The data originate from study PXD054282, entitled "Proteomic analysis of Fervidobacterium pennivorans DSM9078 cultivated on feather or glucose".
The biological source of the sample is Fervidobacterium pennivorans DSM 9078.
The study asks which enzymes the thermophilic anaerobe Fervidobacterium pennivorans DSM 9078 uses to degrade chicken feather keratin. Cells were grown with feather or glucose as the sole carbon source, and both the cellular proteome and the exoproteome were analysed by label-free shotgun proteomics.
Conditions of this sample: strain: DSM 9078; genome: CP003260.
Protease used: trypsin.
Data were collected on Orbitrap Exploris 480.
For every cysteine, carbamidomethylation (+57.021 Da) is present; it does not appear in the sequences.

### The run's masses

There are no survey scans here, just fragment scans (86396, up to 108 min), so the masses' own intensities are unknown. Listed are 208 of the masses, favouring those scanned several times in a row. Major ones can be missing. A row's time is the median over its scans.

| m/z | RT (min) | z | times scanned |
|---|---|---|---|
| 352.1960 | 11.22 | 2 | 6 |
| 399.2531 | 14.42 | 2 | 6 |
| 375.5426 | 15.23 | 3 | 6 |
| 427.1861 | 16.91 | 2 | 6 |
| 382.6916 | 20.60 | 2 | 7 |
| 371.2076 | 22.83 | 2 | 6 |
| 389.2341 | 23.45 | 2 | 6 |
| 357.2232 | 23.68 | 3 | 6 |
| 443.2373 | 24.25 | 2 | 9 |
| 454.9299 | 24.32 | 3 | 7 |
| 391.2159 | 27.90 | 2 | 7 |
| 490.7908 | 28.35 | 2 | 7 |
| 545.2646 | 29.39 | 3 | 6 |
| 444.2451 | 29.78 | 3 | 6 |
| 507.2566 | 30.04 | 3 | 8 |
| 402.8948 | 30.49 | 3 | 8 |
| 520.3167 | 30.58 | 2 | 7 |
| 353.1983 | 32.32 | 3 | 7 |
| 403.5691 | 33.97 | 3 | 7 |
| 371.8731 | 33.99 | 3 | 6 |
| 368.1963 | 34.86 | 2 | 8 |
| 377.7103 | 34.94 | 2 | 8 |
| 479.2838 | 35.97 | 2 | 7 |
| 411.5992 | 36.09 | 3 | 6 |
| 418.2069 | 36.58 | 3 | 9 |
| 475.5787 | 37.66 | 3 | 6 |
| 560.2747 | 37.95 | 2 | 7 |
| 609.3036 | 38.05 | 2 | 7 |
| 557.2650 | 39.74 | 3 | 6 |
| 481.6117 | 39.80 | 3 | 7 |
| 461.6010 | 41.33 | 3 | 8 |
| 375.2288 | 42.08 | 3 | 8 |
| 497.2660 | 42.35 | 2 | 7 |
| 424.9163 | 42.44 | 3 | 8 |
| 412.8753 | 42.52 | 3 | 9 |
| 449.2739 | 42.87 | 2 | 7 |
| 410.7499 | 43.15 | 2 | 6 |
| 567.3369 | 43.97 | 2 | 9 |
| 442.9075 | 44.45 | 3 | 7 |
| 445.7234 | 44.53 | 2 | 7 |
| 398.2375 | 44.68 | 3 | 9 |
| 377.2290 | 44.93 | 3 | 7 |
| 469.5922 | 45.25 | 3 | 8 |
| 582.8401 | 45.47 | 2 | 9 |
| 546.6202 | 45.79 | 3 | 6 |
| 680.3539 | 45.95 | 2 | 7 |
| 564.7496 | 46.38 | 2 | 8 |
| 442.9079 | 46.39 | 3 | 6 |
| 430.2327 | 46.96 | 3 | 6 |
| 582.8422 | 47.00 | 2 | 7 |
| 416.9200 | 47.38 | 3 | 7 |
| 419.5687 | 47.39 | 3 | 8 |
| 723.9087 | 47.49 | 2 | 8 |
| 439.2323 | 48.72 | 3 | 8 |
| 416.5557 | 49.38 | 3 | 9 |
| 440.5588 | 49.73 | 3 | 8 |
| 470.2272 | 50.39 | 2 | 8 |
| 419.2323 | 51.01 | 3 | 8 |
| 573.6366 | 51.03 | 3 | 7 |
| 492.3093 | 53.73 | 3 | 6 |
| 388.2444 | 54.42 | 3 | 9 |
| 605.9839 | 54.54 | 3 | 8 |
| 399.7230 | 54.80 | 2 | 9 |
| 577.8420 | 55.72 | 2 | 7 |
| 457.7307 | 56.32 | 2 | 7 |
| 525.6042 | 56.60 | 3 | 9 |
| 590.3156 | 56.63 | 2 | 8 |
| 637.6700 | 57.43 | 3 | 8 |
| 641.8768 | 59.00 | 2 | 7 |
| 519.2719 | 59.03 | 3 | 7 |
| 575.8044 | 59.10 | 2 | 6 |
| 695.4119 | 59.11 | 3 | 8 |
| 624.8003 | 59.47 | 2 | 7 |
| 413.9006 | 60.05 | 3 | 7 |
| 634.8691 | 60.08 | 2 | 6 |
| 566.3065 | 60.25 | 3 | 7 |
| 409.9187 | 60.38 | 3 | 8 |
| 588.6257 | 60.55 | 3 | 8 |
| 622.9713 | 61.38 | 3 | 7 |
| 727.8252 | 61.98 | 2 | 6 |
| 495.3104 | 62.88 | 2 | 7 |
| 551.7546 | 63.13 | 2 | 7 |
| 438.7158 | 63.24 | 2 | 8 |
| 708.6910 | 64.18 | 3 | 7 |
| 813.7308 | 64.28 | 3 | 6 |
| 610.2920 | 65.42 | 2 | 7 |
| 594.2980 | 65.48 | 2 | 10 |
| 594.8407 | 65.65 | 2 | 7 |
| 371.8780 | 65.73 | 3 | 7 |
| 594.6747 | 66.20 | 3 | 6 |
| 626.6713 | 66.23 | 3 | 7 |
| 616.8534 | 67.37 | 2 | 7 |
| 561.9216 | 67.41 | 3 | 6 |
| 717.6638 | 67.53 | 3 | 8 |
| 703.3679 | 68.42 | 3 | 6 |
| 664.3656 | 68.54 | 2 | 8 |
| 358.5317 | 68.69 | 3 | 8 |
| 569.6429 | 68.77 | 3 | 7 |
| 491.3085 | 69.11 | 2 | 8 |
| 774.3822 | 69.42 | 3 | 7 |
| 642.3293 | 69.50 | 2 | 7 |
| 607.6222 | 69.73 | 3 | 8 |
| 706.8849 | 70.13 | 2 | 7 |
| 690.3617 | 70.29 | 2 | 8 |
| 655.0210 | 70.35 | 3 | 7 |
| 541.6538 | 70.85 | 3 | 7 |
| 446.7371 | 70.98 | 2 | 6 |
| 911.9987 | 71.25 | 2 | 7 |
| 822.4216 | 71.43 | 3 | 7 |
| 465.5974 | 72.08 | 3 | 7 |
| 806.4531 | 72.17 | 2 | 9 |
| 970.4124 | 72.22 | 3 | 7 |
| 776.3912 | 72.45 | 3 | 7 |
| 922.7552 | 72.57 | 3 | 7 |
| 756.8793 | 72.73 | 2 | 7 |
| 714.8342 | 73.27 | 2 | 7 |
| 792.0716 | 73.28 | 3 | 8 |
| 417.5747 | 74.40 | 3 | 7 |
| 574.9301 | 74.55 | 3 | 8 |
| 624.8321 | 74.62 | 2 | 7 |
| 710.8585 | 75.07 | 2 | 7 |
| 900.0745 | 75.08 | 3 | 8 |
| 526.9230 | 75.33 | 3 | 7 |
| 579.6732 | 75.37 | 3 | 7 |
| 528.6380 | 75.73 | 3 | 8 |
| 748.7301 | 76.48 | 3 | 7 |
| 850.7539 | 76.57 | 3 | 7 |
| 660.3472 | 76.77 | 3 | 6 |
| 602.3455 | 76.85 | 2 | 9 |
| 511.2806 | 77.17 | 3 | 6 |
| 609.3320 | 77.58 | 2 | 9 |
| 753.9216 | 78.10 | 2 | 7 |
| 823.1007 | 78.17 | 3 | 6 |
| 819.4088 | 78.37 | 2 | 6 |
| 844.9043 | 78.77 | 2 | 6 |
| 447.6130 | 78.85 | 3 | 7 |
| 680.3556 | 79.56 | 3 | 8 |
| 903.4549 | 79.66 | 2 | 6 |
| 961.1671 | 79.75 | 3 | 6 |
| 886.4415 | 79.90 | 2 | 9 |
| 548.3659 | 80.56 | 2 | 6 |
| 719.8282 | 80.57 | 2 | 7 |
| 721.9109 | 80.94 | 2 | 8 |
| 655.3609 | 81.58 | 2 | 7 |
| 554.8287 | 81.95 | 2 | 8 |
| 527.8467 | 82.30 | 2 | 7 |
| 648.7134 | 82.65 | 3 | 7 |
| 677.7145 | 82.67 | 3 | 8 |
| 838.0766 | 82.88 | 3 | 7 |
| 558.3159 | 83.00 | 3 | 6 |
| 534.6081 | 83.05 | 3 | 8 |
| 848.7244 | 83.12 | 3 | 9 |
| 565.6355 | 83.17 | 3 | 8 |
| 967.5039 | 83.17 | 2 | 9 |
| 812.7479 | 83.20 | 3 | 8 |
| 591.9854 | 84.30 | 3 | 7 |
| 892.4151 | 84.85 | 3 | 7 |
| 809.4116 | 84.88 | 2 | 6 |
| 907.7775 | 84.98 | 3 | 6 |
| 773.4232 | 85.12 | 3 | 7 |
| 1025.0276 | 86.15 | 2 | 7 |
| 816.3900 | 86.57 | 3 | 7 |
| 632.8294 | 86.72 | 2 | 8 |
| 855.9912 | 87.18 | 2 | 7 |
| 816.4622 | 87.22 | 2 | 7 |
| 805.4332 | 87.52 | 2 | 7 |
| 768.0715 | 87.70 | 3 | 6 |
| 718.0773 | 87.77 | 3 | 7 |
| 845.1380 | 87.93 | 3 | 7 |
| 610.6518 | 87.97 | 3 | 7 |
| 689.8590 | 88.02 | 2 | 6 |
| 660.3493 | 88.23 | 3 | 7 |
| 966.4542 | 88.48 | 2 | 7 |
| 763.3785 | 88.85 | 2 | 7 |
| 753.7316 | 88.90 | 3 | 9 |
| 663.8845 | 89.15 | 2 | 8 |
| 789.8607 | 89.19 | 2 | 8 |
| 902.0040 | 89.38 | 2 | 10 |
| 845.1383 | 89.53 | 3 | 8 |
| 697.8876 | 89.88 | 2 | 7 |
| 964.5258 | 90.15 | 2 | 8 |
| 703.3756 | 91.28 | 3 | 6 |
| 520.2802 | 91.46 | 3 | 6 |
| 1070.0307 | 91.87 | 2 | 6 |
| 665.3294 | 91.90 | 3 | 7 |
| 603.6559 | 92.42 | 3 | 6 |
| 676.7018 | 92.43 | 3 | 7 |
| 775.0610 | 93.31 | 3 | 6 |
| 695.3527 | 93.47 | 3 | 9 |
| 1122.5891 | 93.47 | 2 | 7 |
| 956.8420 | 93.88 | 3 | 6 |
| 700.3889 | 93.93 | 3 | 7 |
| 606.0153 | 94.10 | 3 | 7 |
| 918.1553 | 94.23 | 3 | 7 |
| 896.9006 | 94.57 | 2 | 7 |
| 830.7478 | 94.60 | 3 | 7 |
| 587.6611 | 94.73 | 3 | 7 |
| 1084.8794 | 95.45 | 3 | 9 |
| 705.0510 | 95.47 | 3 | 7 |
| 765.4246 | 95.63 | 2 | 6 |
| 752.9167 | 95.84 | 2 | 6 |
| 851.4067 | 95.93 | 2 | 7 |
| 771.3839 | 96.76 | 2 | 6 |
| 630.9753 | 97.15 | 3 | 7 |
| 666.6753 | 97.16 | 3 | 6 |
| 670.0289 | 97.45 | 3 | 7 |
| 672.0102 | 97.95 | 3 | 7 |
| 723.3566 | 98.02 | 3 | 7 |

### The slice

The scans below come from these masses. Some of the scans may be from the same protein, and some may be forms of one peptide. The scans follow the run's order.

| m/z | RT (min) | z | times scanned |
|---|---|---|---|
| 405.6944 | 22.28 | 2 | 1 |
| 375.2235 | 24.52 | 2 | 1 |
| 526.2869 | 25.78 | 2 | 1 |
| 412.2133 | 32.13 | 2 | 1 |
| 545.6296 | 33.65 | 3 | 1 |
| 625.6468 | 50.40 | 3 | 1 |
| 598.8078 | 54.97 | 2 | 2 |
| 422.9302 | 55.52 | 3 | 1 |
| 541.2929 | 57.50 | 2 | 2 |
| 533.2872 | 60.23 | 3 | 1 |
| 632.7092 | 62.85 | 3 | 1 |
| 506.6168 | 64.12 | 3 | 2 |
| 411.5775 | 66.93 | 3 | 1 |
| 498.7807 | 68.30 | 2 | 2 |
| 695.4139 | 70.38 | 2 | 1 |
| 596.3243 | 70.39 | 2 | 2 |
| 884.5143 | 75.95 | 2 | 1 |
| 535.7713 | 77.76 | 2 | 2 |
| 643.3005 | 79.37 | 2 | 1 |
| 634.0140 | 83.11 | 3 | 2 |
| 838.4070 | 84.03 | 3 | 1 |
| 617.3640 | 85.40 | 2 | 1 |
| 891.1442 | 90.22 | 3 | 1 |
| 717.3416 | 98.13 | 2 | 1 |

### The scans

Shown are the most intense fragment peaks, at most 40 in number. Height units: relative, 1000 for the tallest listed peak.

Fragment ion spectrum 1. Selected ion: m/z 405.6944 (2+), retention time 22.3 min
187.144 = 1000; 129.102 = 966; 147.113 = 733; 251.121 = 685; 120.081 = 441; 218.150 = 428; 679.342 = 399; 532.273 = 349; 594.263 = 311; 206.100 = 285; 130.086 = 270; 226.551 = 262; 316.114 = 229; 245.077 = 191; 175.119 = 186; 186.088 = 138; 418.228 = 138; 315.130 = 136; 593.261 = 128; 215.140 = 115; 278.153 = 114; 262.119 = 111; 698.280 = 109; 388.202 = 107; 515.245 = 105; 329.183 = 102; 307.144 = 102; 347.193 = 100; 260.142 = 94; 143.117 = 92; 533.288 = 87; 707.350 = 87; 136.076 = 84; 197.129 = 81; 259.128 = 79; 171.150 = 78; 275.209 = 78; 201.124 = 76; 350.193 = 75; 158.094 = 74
Identified fragments: 147.113 = y1+ +K; 218.150 = y2+ +A; 347.193 = y3+ +E; 418.228 = y4+ +A; 532.273 = y5+ +N; 679.342 = y6+ +F; 129.102 = y1-H2O+; 130.086 = y1-NH3+; 201.124 = y2-NH3+; 329.183 = y3-H2O+; 515.245 = y5-NH3+; 251.121 = a2+; 158.094 = internal-NA-CO; 186.088 = internal-NA; 262.119 = internal-FN; 315.130 = internal-NAE; 120.081 = imm(F)
Ranked matches: {"MFNAEAK": "very high"}

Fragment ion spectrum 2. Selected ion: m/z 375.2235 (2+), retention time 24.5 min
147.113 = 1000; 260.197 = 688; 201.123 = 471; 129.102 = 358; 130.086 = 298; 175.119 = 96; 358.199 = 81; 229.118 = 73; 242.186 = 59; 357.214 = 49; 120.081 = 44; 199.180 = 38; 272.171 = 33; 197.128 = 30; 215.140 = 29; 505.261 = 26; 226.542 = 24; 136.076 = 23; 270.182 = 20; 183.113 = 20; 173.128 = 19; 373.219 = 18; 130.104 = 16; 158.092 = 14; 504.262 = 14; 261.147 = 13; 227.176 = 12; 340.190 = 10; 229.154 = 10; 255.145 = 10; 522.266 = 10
Identified fragments: no ion series assigned
Ranked matches: not identified

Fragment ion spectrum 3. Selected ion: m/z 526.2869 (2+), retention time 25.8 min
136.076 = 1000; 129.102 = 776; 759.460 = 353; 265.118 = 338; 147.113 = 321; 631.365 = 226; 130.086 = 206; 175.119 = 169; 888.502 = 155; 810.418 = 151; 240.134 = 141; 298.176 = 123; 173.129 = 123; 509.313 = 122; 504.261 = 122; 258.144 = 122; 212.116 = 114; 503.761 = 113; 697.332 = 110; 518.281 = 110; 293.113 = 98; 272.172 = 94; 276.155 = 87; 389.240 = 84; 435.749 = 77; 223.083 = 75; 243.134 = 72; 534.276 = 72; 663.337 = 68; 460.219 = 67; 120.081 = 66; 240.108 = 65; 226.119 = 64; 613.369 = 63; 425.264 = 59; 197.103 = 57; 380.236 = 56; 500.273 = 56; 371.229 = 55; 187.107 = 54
Identified fragments: 147.113 = y1+ +K; 276.155 = y2+ +E; 389.240 = y3+ +I; 518.281 = y4+ +E; 631.365 = y5+ +L; 759.460 = y6+ +K; 380.236 = y6++; 888.502 = y7+ +E; 293.113 = b2+ +YE; 663.337 = b5+ +KLE; 129.102 = y1-H2O+; 130.086 = y1-NH3+; 258.144 = y2-H2O+; 371.229 = y3-H2O+; 500.273 = y4-H2O+; 435.749 = y7-H2O++; 265.118 = a2+; 243.134 = internal-LE; 136.076 = imm(Y)
Ranked matches: {"YEKLEIEK": "very high"}

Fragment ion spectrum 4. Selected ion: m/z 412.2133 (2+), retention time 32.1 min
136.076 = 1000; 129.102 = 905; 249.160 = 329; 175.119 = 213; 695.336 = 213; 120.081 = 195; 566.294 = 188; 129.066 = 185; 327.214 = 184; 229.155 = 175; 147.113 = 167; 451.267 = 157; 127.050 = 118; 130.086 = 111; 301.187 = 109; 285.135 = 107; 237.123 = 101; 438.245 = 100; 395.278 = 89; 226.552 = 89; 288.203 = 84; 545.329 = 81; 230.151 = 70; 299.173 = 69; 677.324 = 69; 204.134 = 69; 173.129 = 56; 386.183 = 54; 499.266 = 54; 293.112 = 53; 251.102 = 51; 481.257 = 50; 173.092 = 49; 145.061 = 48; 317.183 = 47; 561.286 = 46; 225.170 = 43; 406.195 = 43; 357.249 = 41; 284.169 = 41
Identified fragments: no ion series assigned
Ranked matches: unidentified

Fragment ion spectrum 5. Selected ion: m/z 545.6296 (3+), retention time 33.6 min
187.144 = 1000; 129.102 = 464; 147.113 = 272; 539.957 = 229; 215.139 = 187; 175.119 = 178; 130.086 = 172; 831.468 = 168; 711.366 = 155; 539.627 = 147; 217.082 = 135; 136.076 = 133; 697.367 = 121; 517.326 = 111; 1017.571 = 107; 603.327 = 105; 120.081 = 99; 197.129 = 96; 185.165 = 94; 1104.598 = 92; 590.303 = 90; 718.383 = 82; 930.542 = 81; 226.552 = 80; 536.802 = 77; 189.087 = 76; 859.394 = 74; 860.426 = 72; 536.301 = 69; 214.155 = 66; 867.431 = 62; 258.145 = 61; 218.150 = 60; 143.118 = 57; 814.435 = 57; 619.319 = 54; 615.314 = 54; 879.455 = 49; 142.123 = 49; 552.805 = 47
Identified fragments: 147.113 = y1+ +K; 697.367 = y11++; 129.102 = y1-H2O+; 130.086 = y1-NH3+; 258.145 = y2-H2O+; 859.394 = b7-NH3+; 615.314 = b10-NH3++; 214.155 = a2+; 539.627 = precursor-H2O+++; 539.957 = precursor-NH3+++; 136.076 = imm(Y)
Ranked matches: {"QLGERYEKLEIEK": "low"}
Probably co-isolated: TITDTSSVIVRDNSK [z=3] - 215.139 = b2+; 619.319 = y5+; 718.383 = y6+; 831.468 = y7+; 930.542 = y8+; 1017.571 = y9+; 1104.598 = y10+

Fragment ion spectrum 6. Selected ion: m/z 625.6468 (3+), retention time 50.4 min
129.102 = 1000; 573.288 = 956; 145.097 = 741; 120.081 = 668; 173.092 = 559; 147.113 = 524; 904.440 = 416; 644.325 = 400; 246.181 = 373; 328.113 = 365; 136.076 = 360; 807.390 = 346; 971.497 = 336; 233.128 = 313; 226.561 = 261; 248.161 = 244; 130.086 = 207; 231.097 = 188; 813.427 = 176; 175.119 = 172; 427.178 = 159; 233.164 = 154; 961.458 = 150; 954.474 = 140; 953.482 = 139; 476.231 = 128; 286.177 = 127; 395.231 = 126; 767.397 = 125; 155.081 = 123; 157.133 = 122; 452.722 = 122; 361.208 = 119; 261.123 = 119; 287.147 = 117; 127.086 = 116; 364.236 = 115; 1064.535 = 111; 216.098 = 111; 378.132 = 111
Identified fragments: 147.113 = y1+ +K; 246.181 = y2+ +V; 361.208 = y3+ +D; 476.231 = y4+ +D; 573.288 = y5+ +P; 287.147 = y5++; 644.325 = y6+ +A; 807.390 = y7+ +Y; 904.440 = y8+ +P; 452.722 = y8++; 961.458 = y9+ +G; 173.092 = b2+ +TA; 286.177 = b3+ +L; 813.427 = b7+; 971.497 = b9+ +TG; 129.102 = y1-H2O+; 130.086 = y1-NH3+; 155.081 = b2-H2O+; 953.482 = b9-H2O+; 954.474 = b9-NH3+; 145.097 = a2+; 216.098 = internal-NT; 233.128 = internal-PY-CO; 261.123 = internal-PY; 328.113 = internal-PDD; 364.236 = internal-LIH; 136.076 = imm(Y)
Ranked matches: {"TALIHYNTGPYAPDDVK": "very high"}

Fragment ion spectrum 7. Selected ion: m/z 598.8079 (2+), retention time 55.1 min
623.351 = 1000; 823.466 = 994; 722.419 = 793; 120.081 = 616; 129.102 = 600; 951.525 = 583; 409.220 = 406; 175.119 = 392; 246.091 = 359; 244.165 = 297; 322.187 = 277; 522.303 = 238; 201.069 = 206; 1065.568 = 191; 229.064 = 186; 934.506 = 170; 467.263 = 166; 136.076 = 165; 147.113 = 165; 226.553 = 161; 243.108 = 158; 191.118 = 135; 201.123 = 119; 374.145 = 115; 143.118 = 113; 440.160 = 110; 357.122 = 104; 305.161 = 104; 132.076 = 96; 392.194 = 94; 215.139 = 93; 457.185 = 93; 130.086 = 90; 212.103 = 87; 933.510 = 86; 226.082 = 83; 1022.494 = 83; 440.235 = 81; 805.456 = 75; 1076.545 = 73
Identified fragments: 175.119 = y1+ +R; 322.187 = y2+ +F; 409.220 = y3+ +S; 522.303 = y4+ +I; 623.351 = y5+ +T; 722.419 = y6+ +V; 823.466 = y7+ +T; 951.525 = y8+ +Q; 1065.568 = y9+ +N; 246.091 = b2+ +MN; 374.145 = b3+ +Q; 1022.494 = b9+; 305.161 = y2-NH3+; 392.194 = y3-NH3+; 805.456 = y7-H2O+; 933.510 = y8-H2O+; 934.506 = y8-NH3+; 467.263 = y8-H2O++; 229.064 = b2-NH3+; 357.122 = b3-NH3+; 457.185 = b4-H2O+; 201.123 = internal-TV; 215.139 = internal-TI; 243.108 = internal-NQ; 120.081 = imm(F)
Ranked matches: {"MNQTVTISFR": "very high"}

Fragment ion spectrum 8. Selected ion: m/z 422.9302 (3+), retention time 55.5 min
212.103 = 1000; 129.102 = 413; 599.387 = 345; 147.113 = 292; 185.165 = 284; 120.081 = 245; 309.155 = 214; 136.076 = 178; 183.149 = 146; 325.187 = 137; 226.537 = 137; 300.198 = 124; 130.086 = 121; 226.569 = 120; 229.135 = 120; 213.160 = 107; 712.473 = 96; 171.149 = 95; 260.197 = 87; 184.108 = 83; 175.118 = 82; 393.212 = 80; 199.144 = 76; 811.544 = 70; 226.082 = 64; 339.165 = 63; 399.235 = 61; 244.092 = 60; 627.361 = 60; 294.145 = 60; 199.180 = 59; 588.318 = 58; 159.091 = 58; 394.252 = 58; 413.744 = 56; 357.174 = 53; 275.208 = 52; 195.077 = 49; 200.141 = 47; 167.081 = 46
Identified fragments: 147.113 = y1+ +K; 275.208 = y2+ +K; 599.387 = y5+ +PNL; 300.198 = y5++; 712.473 = y6+ +L; 811.544 = y7+ +V; 244.092 = b2+ +EN; 357.174 = b3+ +L; 129.102 = y1-H2O+; 130.086 = y1-NH3+; 226.082 = b2-H2O+; 339.165 = b3-H2O+; 325.187 = internal-LPN
Ranked matches: {"ENLVVLPNLKK": "very high"}

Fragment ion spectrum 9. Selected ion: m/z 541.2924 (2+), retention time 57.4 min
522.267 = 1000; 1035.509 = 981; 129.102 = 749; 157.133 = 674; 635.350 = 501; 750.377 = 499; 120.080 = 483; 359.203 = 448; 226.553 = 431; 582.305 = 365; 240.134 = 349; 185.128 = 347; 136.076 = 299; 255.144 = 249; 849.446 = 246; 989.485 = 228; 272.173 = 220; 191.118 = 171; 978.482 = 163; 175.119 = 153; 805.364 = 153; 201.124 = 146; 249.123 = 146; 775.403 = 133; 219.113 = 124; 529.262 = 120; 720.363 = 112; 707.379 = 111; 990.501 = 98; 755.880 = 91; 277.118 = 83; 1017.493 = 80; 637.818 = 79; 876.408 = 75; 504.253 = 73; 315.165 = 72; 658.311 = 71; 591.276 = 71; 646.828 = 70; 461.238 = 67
Identified fragments: no ion series assigned
Ranked matches: unidentified
Part of the spectrum fits: LAFEKGEVDIYSPR [z=3] - 175.119 = y1+; 185.128 = b2+; 272.173 = y2+; 359.203 = y3+; 461.238 = b4+; 522.267 = y4+; 635.350 = y5+; 750.377 = y6+; 775.403 = b7+; 849.446 = y7+; 1035.509 = y9+

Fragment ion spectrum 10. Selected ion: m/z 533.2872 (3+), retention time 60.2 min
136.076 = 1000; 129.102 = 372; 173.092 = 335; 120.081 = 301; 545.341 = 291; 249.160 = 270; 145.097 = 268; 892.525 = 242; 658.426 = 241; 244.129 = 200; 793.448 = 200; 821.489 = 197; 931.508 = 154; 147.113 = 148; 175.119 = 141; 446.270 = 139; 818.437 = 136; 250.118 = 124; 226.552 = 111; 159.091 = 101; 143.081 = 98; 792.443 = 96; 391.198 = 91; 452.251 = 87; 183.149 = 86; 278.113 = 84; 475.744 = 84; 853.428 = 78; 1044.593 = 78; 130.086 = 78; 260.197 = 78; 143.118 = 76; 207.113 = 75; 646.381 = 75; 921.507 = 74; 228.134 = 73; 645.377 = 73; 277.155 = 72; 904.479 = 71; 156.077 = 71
Identified fragments: 147.113 = y1+ +K; 260.197 = y2+ +L; 931.508 = y8+; 1044.593 = y9+ +L; 277.155 = b2+ +YL; 391.198 = b3+ +N; 129.102 = y1-H2O+; 130.086 = y1-NH3+; 249.160 = a2+; 136.076 = imm(Y)
Ranked matches: {"YLNYLLEKDGELK": "very high"}
Probably co-isolated: TAAYIVAISR [z=2] - 173.092 = b2+; 175.119 = y1+; 244.129 = b3+; 446.270 = y4+; 545.341 = y5+; 658.426 = y6+; 821.489 = y7+; 892.525 = y8+

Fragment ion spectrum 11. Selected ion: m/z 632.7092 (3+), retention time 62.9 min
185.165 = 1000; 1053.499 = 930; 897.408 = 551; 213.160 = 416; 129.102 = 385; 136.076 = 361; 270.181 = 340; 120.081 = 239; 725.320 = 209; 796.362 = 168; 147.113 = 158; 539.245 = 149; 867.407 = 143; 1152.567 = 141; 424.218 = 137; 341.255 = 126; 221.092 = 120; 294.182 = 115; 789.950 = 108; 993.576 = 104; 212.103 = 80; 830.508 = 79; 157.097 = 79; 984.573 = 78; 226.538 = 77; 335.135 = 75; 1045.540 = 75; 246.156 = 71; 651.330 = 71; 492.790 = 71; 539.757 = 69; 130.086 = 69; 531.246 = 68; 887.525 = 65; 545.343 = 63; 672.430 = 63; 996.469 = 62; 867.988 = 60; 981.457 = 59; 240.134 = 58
Identified fragments: 147.113 = y1+ +K; 672.430 = y6+; 887.525 = y8+ +SQ; 984.573 = y9+ +P; 492.790 = y9++; 341.255 = b3+ +KVI; 129.102 = y1-H2O+; 130.086 = y1-NH3+
Ranked matches: {"KVIIVGSAGSPSQAVEILK": "high"}
Probably co-isolated: IVGVTAWDNYK [z=2] - 213.160 = b2+; 270.181 = b3+; 424.218 = y3+; 539.245 = y4+; 796.362 = y6+; 897.408 = y7+; 1053.499 = y9+; 1152.567 = y10+

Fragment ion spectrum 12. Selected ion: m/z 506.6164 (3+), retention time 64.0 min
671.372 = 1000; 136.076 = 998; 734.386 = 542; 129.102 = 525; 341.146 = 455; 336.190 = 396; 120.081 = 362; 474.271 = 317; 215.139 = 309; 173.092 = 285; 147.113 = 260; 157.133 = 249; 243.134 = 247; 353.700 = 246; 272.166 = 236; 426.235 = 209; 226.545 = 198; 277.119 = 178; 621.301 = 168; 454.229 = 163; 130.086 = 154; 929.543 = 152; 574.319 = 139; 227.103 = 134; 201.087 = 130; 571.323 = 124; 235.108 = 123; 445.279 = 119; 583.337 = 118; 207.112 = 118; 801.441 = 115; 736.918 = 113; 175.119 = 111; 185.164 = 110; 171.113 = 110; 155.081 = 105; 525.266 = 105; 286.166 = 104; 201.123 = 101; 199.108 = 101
Identified fragments: 147.113 = y1+ +K; 445.279 = y4+ +NIA; 574.319 = y5+ +E; 671.372 = y6+ +P; 336.190 = y6++; 199.108 = b2+ +TP; 474.271 = b4+ +KF; 571.323 = b5+ +P; 286.166 = b5++; 734.386 = b6+ +Y; 129.102 = y1-H2O+; 130.086 = y1-NH3+; 201.123 = y2-NH3+; 171.113 = a2+; 227.103 = internal-PE; 341.146 = internal-PEN; 454.229 = internal-LPEN; 525.266 = internal-PENIA; 120.081 = imm(F); 136.076 = imm(Y)
Ranked matches: {"TPKFPYLPENIAK": "very high"}

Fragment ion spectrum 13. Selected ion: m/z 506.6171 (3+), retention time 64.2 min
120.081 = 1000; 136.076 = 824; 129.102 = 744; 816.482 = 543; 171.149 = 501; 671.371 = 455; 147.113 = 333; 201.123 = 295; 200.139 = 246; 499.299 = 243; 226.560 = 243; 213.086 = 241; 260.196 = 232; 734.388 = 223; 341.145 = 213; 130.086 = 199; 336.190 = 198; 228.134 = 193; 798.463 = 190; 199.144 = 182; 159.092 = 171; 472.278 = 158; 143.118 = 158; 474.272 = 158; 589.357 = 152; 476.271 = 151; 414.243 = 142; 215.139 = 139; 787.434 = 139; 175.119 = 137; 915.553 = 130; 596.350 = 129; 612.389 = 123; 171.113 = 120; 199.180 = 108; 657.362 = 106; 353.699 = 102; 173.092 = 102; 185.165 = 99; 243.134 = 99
Same precursor as scan 12 and at about the same time. Shared peaks include scan 12's b4+, b6+, y1+, y6+ and y6++.
Identified fragments: 147.113 = y1+ +K; 671.371 = y6+; 336.190 = y6++; 474.272 = b4+; 734.388 = b6+ +PY; 129.102 = y1-H2O+; 130.086 = y1-NH3+; 200.139 = y2-H2O+; 201.123 = y2-NH3+; 171.113 = a2+; 341.145 = internal-PEN; 120.081 = imm(F); 136.076 = imm(Y)
Ranked matches: {"TPKFPYLPENIAK": "high"}

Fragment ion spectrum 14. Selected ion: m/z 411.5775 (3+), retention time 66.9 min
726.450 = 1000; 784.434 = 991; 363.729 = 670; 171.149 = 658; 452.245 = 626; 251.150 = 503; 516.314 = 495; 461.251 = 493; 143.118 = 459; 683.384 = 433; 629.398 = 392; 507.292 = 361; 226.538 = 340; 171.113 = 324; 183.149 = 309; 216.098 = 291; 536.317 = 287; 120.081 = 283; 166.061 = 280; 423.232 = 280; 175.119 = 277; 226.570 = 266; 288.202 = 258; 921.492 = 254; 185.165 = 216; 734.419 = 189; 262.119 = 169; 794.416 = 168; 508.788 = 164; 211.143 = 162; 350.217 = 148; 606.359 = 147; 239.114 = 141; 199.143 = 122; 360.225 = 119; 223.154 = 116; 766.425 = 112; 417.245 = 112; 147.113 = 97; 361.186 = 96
Identified fragments: 175.119 = y1+ +R; 423.232 = y3+ +TF; 536.317 = y4+ +L; 683.384 = y5+ +F; 784.434 = y6+ +T; 921.492 = y7+ +H; 461.251 = y7++; 199.143 = b2+ +VV; 766.425 = y6-H2O+; 452.245 = y7-H2O++; 508.788 = y8-H2O++; 171.149 = a2+; 350.217 = internal-VIH; 120.081 = imm(F)
Ranked matches: {"VVIHTFLTFR": "very high"}

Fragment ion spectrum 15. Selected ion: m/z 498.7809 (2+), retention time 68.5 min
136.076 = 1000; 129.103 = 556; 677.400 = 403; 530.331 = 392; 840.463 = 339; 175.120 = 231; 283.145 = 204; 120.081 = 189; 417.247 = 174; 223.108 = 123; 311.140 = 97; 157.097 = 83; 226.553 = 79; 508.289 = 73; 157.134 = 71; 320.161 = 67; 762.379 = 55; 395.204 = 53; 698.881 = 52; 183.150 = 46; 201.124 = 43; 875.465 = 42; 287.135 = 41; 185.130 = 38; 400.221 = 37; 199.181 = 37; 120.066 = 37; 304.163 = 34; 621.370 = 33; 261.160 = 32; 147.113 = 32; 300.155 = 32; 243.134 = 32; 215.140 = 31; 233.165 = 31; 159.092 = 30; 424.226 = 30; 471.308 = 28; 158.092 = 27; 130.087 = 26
Identified fragments: 175.120 = y1+ +R; 304.163 = y2+ +E; 417.247 = y3+ +I; 530.331 = y4+ +I; 677.400 = y5+ +F; 840.463 = y6+ +Y; 157.097 = b2+ +GV; 320.161 = b3+ +Y; 158.092 = y1-NH3+; 287.135 = y2-NH3+; 400.221 = y3-NH3+; 129.103 = a2+; 215.140 = internal-IE-CO; 233.165 = internal-FI-CO; 243.134 = internal-IE; 261.160 = internal-FI; 283.145 = internal-YF-CO; 311.140 = internal-YF; 424.226 = internal-YFI; 120.081 = imm(F); 136.076 = imm(Y)
Ranked matches: {"GVYFIIER": "very high"}
Probably co-isolated: VTERFELIIYGR [z=3] - 201.124 = b2+; 395.204 = y3+; 508.289 = y4+; 621.370 = y5+; 762.379 = b6+; 875.465 = b7+

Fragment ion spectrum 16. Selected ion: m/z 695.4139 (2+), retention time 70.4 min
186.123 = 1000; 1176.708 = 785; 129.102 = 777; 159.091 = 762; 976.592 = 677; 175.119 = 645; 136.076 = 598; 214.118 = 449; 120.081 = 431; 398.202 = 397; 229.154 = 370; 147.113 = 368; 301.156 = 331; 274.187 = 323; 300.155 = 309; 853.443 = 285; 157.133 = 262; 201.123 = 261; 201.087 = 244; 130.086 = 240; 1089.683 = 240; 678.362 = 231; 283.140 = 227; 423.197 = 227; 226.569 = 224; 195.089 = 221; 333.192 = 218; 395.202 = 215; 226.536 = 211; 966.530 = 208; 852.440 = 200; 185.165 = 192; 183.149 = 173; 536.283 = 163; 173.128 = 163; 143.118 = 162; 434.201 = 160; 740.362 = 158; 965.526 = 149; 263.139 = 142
Identified fragments: 175.119 = y1+ +R; 976.592 = y8+; 1089.683 = y9+ +L; 1176.708 = y10+ +S; 214.118 = b2+ +NV; 283.140 = b3-H2O+; 186.123 = a2+; 136.076 = imm(Y)
Ranked matches: {"NVSLGNLLYLKR": "high"}

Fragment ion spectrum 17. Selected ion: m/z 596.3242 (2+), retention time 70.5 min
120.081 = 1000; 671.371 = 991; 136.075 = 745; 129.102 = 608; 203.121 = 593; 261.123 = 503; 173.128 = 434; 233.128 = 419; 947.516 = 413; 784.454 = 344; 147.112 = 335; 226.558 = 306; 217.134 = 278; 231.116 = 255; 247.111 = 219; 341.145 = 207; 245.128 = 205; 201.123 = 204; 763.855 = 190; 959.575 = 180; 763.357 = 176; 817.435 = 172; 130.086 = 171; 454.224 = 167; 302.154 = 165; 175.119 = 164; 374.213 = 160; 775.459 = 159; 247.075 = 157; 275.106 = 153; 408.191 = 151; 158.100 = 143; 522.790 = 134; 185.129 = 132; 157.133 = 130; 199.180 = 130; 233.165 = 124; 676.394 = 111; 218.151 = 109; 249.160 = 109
Relative to scan 12, this peptide measures about 326.19 Da lighter. Shared peaks include that scan's y1+ and y6+. Shifted by that mass: that scan's b5+ to 245.128 (b2+ here), b6+ to 408.191 (b3+ here).
Identified fragments: 147.112 = y1+ +K; 218.151 = y2+ +A; 671.371 = y6+; 784.454 = y7+ +L; 947.516 = y8+ +Y; 522.790 = y9++ +P; 245.128 = b2+ +FP; 408.191 = b3+ +Y; 129.102 = y1-H2O+; 130.086 = y1-NH3+; 201.123 = y2-NH3+; 217.134 = a2+; 157.133 = internal-IA-CO; 185.129 = internal-IA; 233.128 = internal-PY-CO; 261.123 = internal-PY; 341.145 = internal-PEN; 120.081 = imm(F); 136.075 = imm(Y)
Ranked matches: {"FPYLPENIAK": "very high"}

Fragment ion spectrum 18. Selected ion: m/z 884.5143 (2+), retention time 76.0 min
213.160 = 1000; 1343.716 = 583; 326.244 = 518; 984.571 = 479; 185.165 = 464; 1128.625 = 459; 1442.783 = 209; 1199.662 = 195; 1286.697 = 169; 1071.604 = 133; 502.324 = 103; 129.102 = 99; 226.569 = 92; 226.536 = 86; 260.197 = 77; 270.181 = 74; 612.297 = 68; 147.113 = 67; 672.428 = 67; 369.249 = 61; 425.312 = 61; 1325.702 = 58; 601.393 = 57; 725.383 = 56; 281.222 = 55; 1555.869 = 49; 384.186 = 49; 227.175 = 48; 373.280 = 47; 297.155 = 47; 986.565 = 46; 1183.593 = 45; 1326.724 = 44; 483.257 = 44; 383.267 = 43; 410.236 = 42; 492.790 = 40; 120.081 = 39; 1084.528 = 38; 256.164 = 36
Compared with scan 11, this peptide measures about 128.09 Da lighter. The peaks in common include that scan's y1+, y6+, y9+ and y9++. Shifted by that mass: scan 11's b3+ to 213.160 (b2+ here).
Identified fragments: 147.113 = y1+ +K; 260.197 = y2+ +L; 373.280 = y3+ +I; 502.324 = y4+ +E; 601.393 = y5+ +V; 672.428 = y6+ +A; 984.571 = y9+ +PSQ; 492.790 = y9++; 1071.604 = y10+ +S; 1128.625 = y11+ +G; 1199.662 = y12+ +A; 1286.697 = y13+ +S; 1343.716 = y14+ +G; 1442.783 = y15+ +V; 1555.869 = y16+ +I; 213.160 = b2+ +VI; 326.244 = b3+ +I; 425.312 = b4+ +V; 129.102 = y1-H2O+; 1325.702 = y14-H2O+; 185.165 = a2+; 227.175 = internal-II; 270.181 = internal-IVG; 383.267 = internal-IIVG; 384.186 = internal-PSQA; 483.257 = internal-PSQAV; 612.297 = internal-PSQAVE
Ranked matches: {"VIIVGSAGSPSQAVEILK": "very high"}

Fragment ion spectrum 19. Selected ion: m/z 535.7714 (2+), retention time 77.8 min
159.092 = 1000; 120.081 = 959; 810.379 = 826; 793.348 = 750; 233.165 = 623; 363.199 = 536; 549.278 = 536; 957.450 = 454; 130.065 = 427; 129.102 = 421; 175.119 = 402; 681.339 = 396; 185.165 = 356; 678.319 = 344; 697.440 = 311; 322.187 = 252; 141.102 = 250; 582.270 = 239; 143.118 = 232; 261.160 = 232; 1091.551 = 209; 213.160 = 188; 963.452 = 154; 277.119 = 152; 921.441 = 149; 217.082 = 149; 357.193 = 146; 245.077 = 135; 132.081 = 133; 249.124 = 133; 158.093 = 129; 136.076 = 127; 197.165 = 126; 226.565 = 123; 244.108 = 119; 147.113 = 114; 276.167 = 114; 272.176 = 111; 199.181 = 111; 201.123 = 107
Identified fragments: 175.119 = y1+ +R; 322.187 = y2+ +F; 582.270 = y4+ +ME; 681.339 = y5+ +V; 810.379 = y6+ +E; 957.450 = y7+ +F; 261.160 = b2+ +IF; 158.093 = y1-NH3+; 793.348 = y6-NH3+; 233.165 = a2+; 249.124 = internal-FE-CO; 277.119 = internal-FE; 120.081 = imm(F)
Ranked matches: {"IFEVMEFR": "high"}
Probably co-isolated: KVIIWGIDEWSTR [z=3] - 276.167 = y2+; 363.199 = y3+; 549.278 = y4+; 678.319 = y5+; 697.440 = b6+; 963.452 = y8+

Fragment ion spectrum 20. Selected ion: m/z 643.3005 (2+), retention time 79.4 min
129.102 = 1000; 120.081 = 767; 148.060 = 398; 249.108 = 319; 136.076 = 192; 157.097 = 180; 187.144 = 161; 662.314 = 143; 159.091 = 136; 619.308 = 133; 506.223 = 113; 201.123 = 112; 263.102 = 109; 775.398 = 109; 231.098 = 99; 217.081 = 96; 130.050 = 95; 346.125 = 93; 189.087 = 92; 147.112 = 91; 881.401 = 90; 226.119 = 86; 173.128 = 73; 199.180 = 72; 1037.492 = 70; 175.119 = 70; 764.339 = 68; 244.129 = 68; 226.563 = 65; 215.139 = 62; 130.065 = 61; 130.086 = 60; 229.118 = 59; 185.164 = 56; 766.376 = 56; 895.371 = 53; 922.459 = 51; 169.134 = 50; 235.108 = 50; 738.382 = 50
Identified fragments: 148.060 = y1+ +E; 249.108 = y2+ +T; 157.097 = b2+ +GV; 662.314 = b6+; 775.398 = b7+ +I; 922.459 = b8+ +F; 1037.492 = b9+ +D; 130.050 = y1-H2O+; 231.098 = y2-H2O+; 346.125 = y3-H2O+; 129.102 = a2+; 189.087 = internal-DT-CO; 201.123 = internal-DI-CO; 217.081 = internal-DT; 229.118 = internal-DI; 235.108 = internal-FD-CO; 244.129 = internal-DK; 263.102 = internal-FD; 506.223 = internal-FDKD; 120.081 = imm(F)
Ranked matches: {"GVFDKDIFDTE": "very high"}

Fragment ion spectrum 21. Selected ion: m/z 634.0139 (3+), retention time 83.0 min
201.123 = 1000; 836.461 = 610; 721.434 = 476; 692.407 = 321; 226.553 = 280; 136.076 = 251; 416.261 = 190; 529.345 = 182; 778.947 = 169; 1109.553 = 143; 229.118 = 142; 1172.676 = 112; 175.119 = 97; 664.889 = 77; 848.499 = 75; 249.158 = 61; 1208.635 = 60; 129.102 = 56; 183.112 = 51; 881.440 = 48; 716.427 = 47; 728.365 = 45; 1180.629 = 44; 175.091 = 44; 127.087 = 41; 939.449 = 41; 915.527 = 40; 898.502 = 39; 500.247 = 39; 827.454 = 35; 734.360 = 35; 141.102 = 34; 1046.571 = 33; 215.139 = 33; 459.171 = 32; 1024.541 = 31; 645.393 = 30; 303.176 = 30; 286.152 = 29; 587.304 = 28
Identified fragments: 175.119 = y1+ +R; 303.176 = y2+ +Q; 416.261 = y3+ +I; 529.345 = y4+ +I; 692.407 = y5+ +Y; 848.499 = y7+ +GV; 1172.676 = y11+; 664.889 = y12++ +R; 721.434 = y13++ +I; 778.947 = y14++ +D; 836.461 = y15++ +D; 229.118 = b2+ +DL; 459.171 = b4+ +DD; 939.449 = b9+; 1109.553 = b11+ +LG; 1208.635 = b12+ +V; 286.152 = y2-NH3+; 827.454 = y15-H2O++; 201.123 = a2+; 1180.629 = a12+; 500.247 = internal-DDIR; 136.076 = imm(Y)
Ranked matches: {"DLDDIRPGGLGVYIIQR": "very high"}

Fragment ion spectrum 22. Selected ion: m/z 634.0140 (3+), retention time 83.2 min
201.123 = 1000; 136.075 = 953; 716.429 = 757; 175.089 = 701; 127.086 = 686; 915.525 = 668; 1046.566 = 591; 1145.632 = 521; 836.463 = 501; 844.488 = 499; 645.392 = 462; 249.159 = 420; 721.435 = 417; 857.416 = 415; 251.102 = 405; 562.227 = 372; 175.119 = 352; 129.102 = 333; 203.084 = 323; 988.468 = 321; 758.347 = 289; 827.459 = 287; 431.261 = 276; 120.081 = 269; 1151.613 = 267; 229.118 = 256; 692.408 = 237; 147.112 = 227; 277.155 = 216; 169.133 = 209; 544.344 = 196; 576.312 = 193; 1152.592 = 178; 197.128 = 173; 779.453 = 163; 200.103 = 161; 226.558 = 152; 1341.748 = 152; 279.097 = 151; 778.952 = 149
Same precursor as scan 21 and at about the same time. The peaks in common include scan 21's b2+, y1+, y5+, y13++, y14++ and y15++.
Identified fragments: 175.119 = y1+ +R; 692.408 = y5+; 721.435 = y13++; 778.952 = y14++ +D; 836.463 = y15++ +D; 229.118 = b2+ +DL; 827.459 = y15-H2O++; 201.123 = a2+; 136.075 = imm(Y); 779.453 = y14++ iso1
Ranked matches: {"DLDDIRPGGLGVYIIQR": "high"}

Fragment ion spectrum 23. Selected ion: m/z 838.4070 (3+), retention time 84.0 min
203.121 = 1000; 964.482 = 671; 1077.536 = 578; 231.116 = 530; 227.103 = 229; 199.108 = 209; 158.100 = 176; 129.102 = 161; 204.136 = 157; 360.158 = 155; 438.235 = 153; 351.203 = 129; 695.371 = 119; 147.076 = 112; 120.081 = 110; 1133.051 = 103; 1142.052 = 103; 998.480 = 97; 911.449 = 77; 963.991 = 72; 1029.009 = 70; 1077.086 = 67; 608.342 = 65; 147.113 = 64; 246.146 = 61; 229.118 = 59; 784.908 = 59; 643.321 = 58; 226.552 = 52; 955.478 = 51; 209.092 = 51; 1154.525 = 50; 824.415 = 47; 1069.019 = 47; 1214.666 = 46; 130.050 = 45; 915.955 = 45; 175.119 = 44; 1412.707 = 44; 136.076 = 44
Identified fragments: no ion series assigned
Ranked matches: no confident match
Part of the spectrum fits: MVEPEPFDRPFGLSSQSGLSFGK [z=3] - 147.113 = y1+; 204.136 = y2+; 231.116 = b2+; 351.203 = y3+; 360.158 = b3+; 438.235 = y4+; 608.342 = y6+; 695.371 = y7+

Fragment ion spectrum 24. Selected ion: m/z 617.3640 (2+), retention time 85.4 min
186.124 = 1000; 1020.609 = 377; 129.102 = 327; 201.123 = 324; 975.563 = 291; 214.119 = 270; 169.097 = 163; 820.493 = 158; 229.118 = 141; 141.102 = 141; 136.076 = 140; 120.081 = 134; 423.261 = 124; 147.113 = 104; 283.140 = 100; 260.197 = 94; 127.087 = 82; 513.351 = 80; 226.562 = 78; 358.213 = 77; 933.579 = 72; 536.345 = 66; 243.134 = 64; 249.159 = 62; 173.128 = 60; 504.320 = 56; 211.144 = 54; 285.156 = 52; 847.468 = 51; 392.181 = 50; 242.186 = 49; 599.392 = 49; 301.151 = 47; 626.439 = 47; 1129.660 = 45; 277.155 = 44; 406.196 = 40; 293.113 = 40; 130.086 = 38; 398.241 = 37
Relative to scan 16, the neutral mass is about 156.10 Da lighter. The peaks in common include that scan's b2+. Moved by the same mass: that scan's y8+ to 820.493 (y7+ here), y9+ to 933.579 (y8+ here), y10+ to 1020.609 (y9+ here).
Identified fragments: 147.113 = y1+ +K; 260.197 = y2+ +L; 423.261 = y3+ +Y; 536.345 = y4+ +L; 820.493 = y7+ +GNL; 933.579 = y8+ +L; 1020.609 = y9+ +S; 214.119 = b2+ +NV; 301.151 = b3+ +S; 129.102 = y1-H2O+; 130.086 = y1-NH3+; 242.186 = y2-H2O+; 283.140 = b3-H2O+; 186.124 = a2+; 173.128 = internal-SL-CO; 201.123 = internal-SL; 249.159 = internal-LY-CO; 277.155 = internal-LY; 285.156 = internal-LGN; 398.241 = internal-LGNL; 136.076 = imm(Y)
Ranked matches: {"NVSLGNLLYLK": "very high"}

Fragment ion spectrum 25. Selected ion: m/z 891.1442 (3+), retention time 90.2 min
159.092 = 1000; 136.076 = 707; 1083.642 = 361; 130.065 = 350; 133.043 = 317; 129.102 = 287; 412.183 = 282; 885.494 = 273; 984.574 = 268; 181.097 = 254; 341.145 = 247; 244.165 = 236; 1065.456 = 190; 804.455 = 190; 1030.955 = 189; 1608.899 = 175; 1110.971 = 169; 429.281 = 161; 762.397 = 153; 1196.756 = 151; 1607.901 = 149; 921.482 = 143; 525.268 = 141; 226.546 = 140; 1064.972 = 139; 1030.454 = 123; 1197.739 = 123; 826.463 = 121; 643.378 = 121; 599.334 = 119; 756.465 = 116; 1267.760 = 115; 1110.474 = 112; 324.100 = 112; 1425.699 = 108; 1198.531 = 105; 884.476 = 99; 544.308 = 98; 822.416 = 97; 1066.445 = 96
Identified fragments: 1425.699 = y15+; 822.416 = b7+; 921.482 = b8+ +V; 129.102 = y1-H2O+; 643.378 = b12-H2O++
Ranked matches: {"FANKDFVVIVLGGLGGDGAEHVSELK": "low"}

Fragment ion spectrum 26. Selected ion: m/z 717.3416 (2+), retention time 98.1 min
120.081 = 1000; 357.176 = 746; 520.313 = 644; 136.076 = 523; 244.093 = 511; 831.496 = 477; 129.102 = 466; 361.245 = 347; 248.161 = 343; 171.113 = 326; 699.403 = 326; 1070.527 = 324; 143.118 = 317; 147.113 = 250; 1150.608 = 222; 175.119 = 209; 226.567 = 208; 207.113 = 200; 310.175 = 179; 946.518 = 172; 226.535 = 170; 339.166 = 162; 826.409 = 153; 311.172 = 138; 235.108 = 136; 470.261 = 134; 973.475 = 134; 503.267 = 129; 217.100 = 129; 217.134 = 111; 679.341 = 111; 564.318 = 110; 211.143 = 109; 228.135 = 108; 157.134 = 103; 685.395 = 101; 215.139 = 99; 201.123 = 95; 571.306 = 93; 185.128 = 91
Identified fragments: 175.119 = y1+ +R; 564.318 = y4+ +FIE; 679.341 = y5+ +D; 826.409 = y6+ +F; 973.475 = y7+ +F; 1070.527 = y8+ +P; 235.108 = b2+ +FS; 217.100 = b2-H2O+; 207.113 = a2+; 120.081 = imm(F)
Ranked matches: {"FSEPFFDFIER": "very high"}

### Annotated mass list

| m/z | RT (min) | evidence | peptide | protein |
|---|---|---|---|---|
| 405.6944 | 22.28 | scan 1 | MFNAEAK | protein-glutamate methylesterase (H9UD13) |
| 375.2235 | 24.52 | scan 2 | unknown | - |
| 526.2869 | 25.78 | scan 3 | YEKLEIEK | protein-glutamate methylesterase (H9UD13) |
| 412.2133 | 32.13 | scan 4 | unknown | - |
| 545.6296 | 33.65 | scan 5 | QLGERYEKLEIEK (uncertain) | protein-glutamate methylesterase (H9UD13), if the peptide is right |
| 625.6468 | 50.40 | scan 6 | TALIHYNTGPYAPDDVK | Soluble lytic murein transglycosylase-like protein (H9UCX3) |
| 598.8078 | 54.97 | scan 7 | MNQTVTISFR | Anti-sigma regulatory factor (Ser/Thr protein kinase) (H9UD49) |
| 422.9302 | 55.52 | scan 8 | ENLVVLPNLKK | Glycosyltransferase (H9U9T1) |
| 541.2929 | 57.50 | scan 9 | unknown | - |
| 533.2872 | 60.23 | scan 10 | YLNYLLEKDGELK | Soluble lytic murein transglycosylase-like protein (H9UCX3) |
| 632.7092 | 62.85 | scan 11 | KVIIVGSAGSPSQAVEILK | protein-glutamate methylesterase (H9UD13) |
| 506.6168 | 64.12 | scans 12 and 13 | TPKFPYLPENIAK | protein-glutamate methylesterase (H9UD13) |
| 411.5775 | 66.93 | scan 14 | VVIHTFLTFR | Anti-sigma regulatory factor (Ser/Thr protein kinase) (H9UD49) |
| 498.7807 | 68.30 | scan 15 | GVYFIIER | protein-glutamate methylesterase (H9UD13) |
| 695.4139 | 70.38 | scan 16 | NVSLGNLLYLKR | Anti-sigma regulatory factor (Ser/Thr protein kinase) (H9UD49) |
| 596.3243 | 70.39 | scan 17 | FPYLPENIAK | protein-glutamate methylesterase (H9UD13) |
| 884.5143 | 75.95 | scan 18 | VIIVGSAGSPSQAVEILK | protein-glutamate methylesterase (H9UD13) |
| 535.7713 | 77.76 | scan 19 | IFEVMEFR | Anti-sigma regulatory factor (Ser/Thr protein kinase) (H9UD49) |
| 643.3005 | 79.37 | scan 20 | GVFDKDIFDTE | Anti-sigma regulatory factor (Ser/Thr protein kinase) (H9UD49) |
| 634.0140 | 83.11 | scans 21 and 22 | DLDDIRPGGLGVYIIQR | Anti-sigma regulatory factor (Ser/Thr protein kinase) (H9UD49) |
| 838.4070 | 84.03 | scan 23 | unknown | - |
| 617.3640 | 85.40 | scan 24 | NVSLGNLLYLK | Anti-sigma regulatory factor (Ser/Thr protein kinase) (H9UD49) |
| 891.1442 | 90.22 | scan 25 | FANKDFVVIVLGGLGGDGAEHVSELK (uncertain) | protein-glutamate methylesterase (H9UD13), if the peptide is right |
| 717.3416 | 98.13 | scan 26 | FSEPFFDFIER | Glycosyltransferase (H9U9T1) |

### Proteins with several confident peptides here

- Scans 1, 3, 11, 12, 13, 15, 17 and 18: 7 peptides of protein-glutamate methylesterase (Ferpe_1329, H9UD13). These scans cover residues 6-24, 143-163, 169-176 and 183-189 of its 197 residues. Scans 5 and 25 may belong here too.
- Scans 6 and 10: 2 peptides of Soluble lytic murein transglycosylase-like protein (Ferpe_1286, H9UCX3). These scans cover residues 100-129 of its 153 residues.
- Scans 7, 14, 16, 19, 20, 21, 22 and 24: 7 peptides of Anti-sigma regulatory factor (Ser/Thr protein kinase) (Ferpe_1366, H9UD49). These scans cover residues 1-10, 21-41 and 95-131 of its 153 residues.
- Scans 8 and 26: 2 peptides of Glycosyltransferase (Ferpe_0114, H9U9T1). These scans cover residues 13-23 and 47-57 of its 355 residues.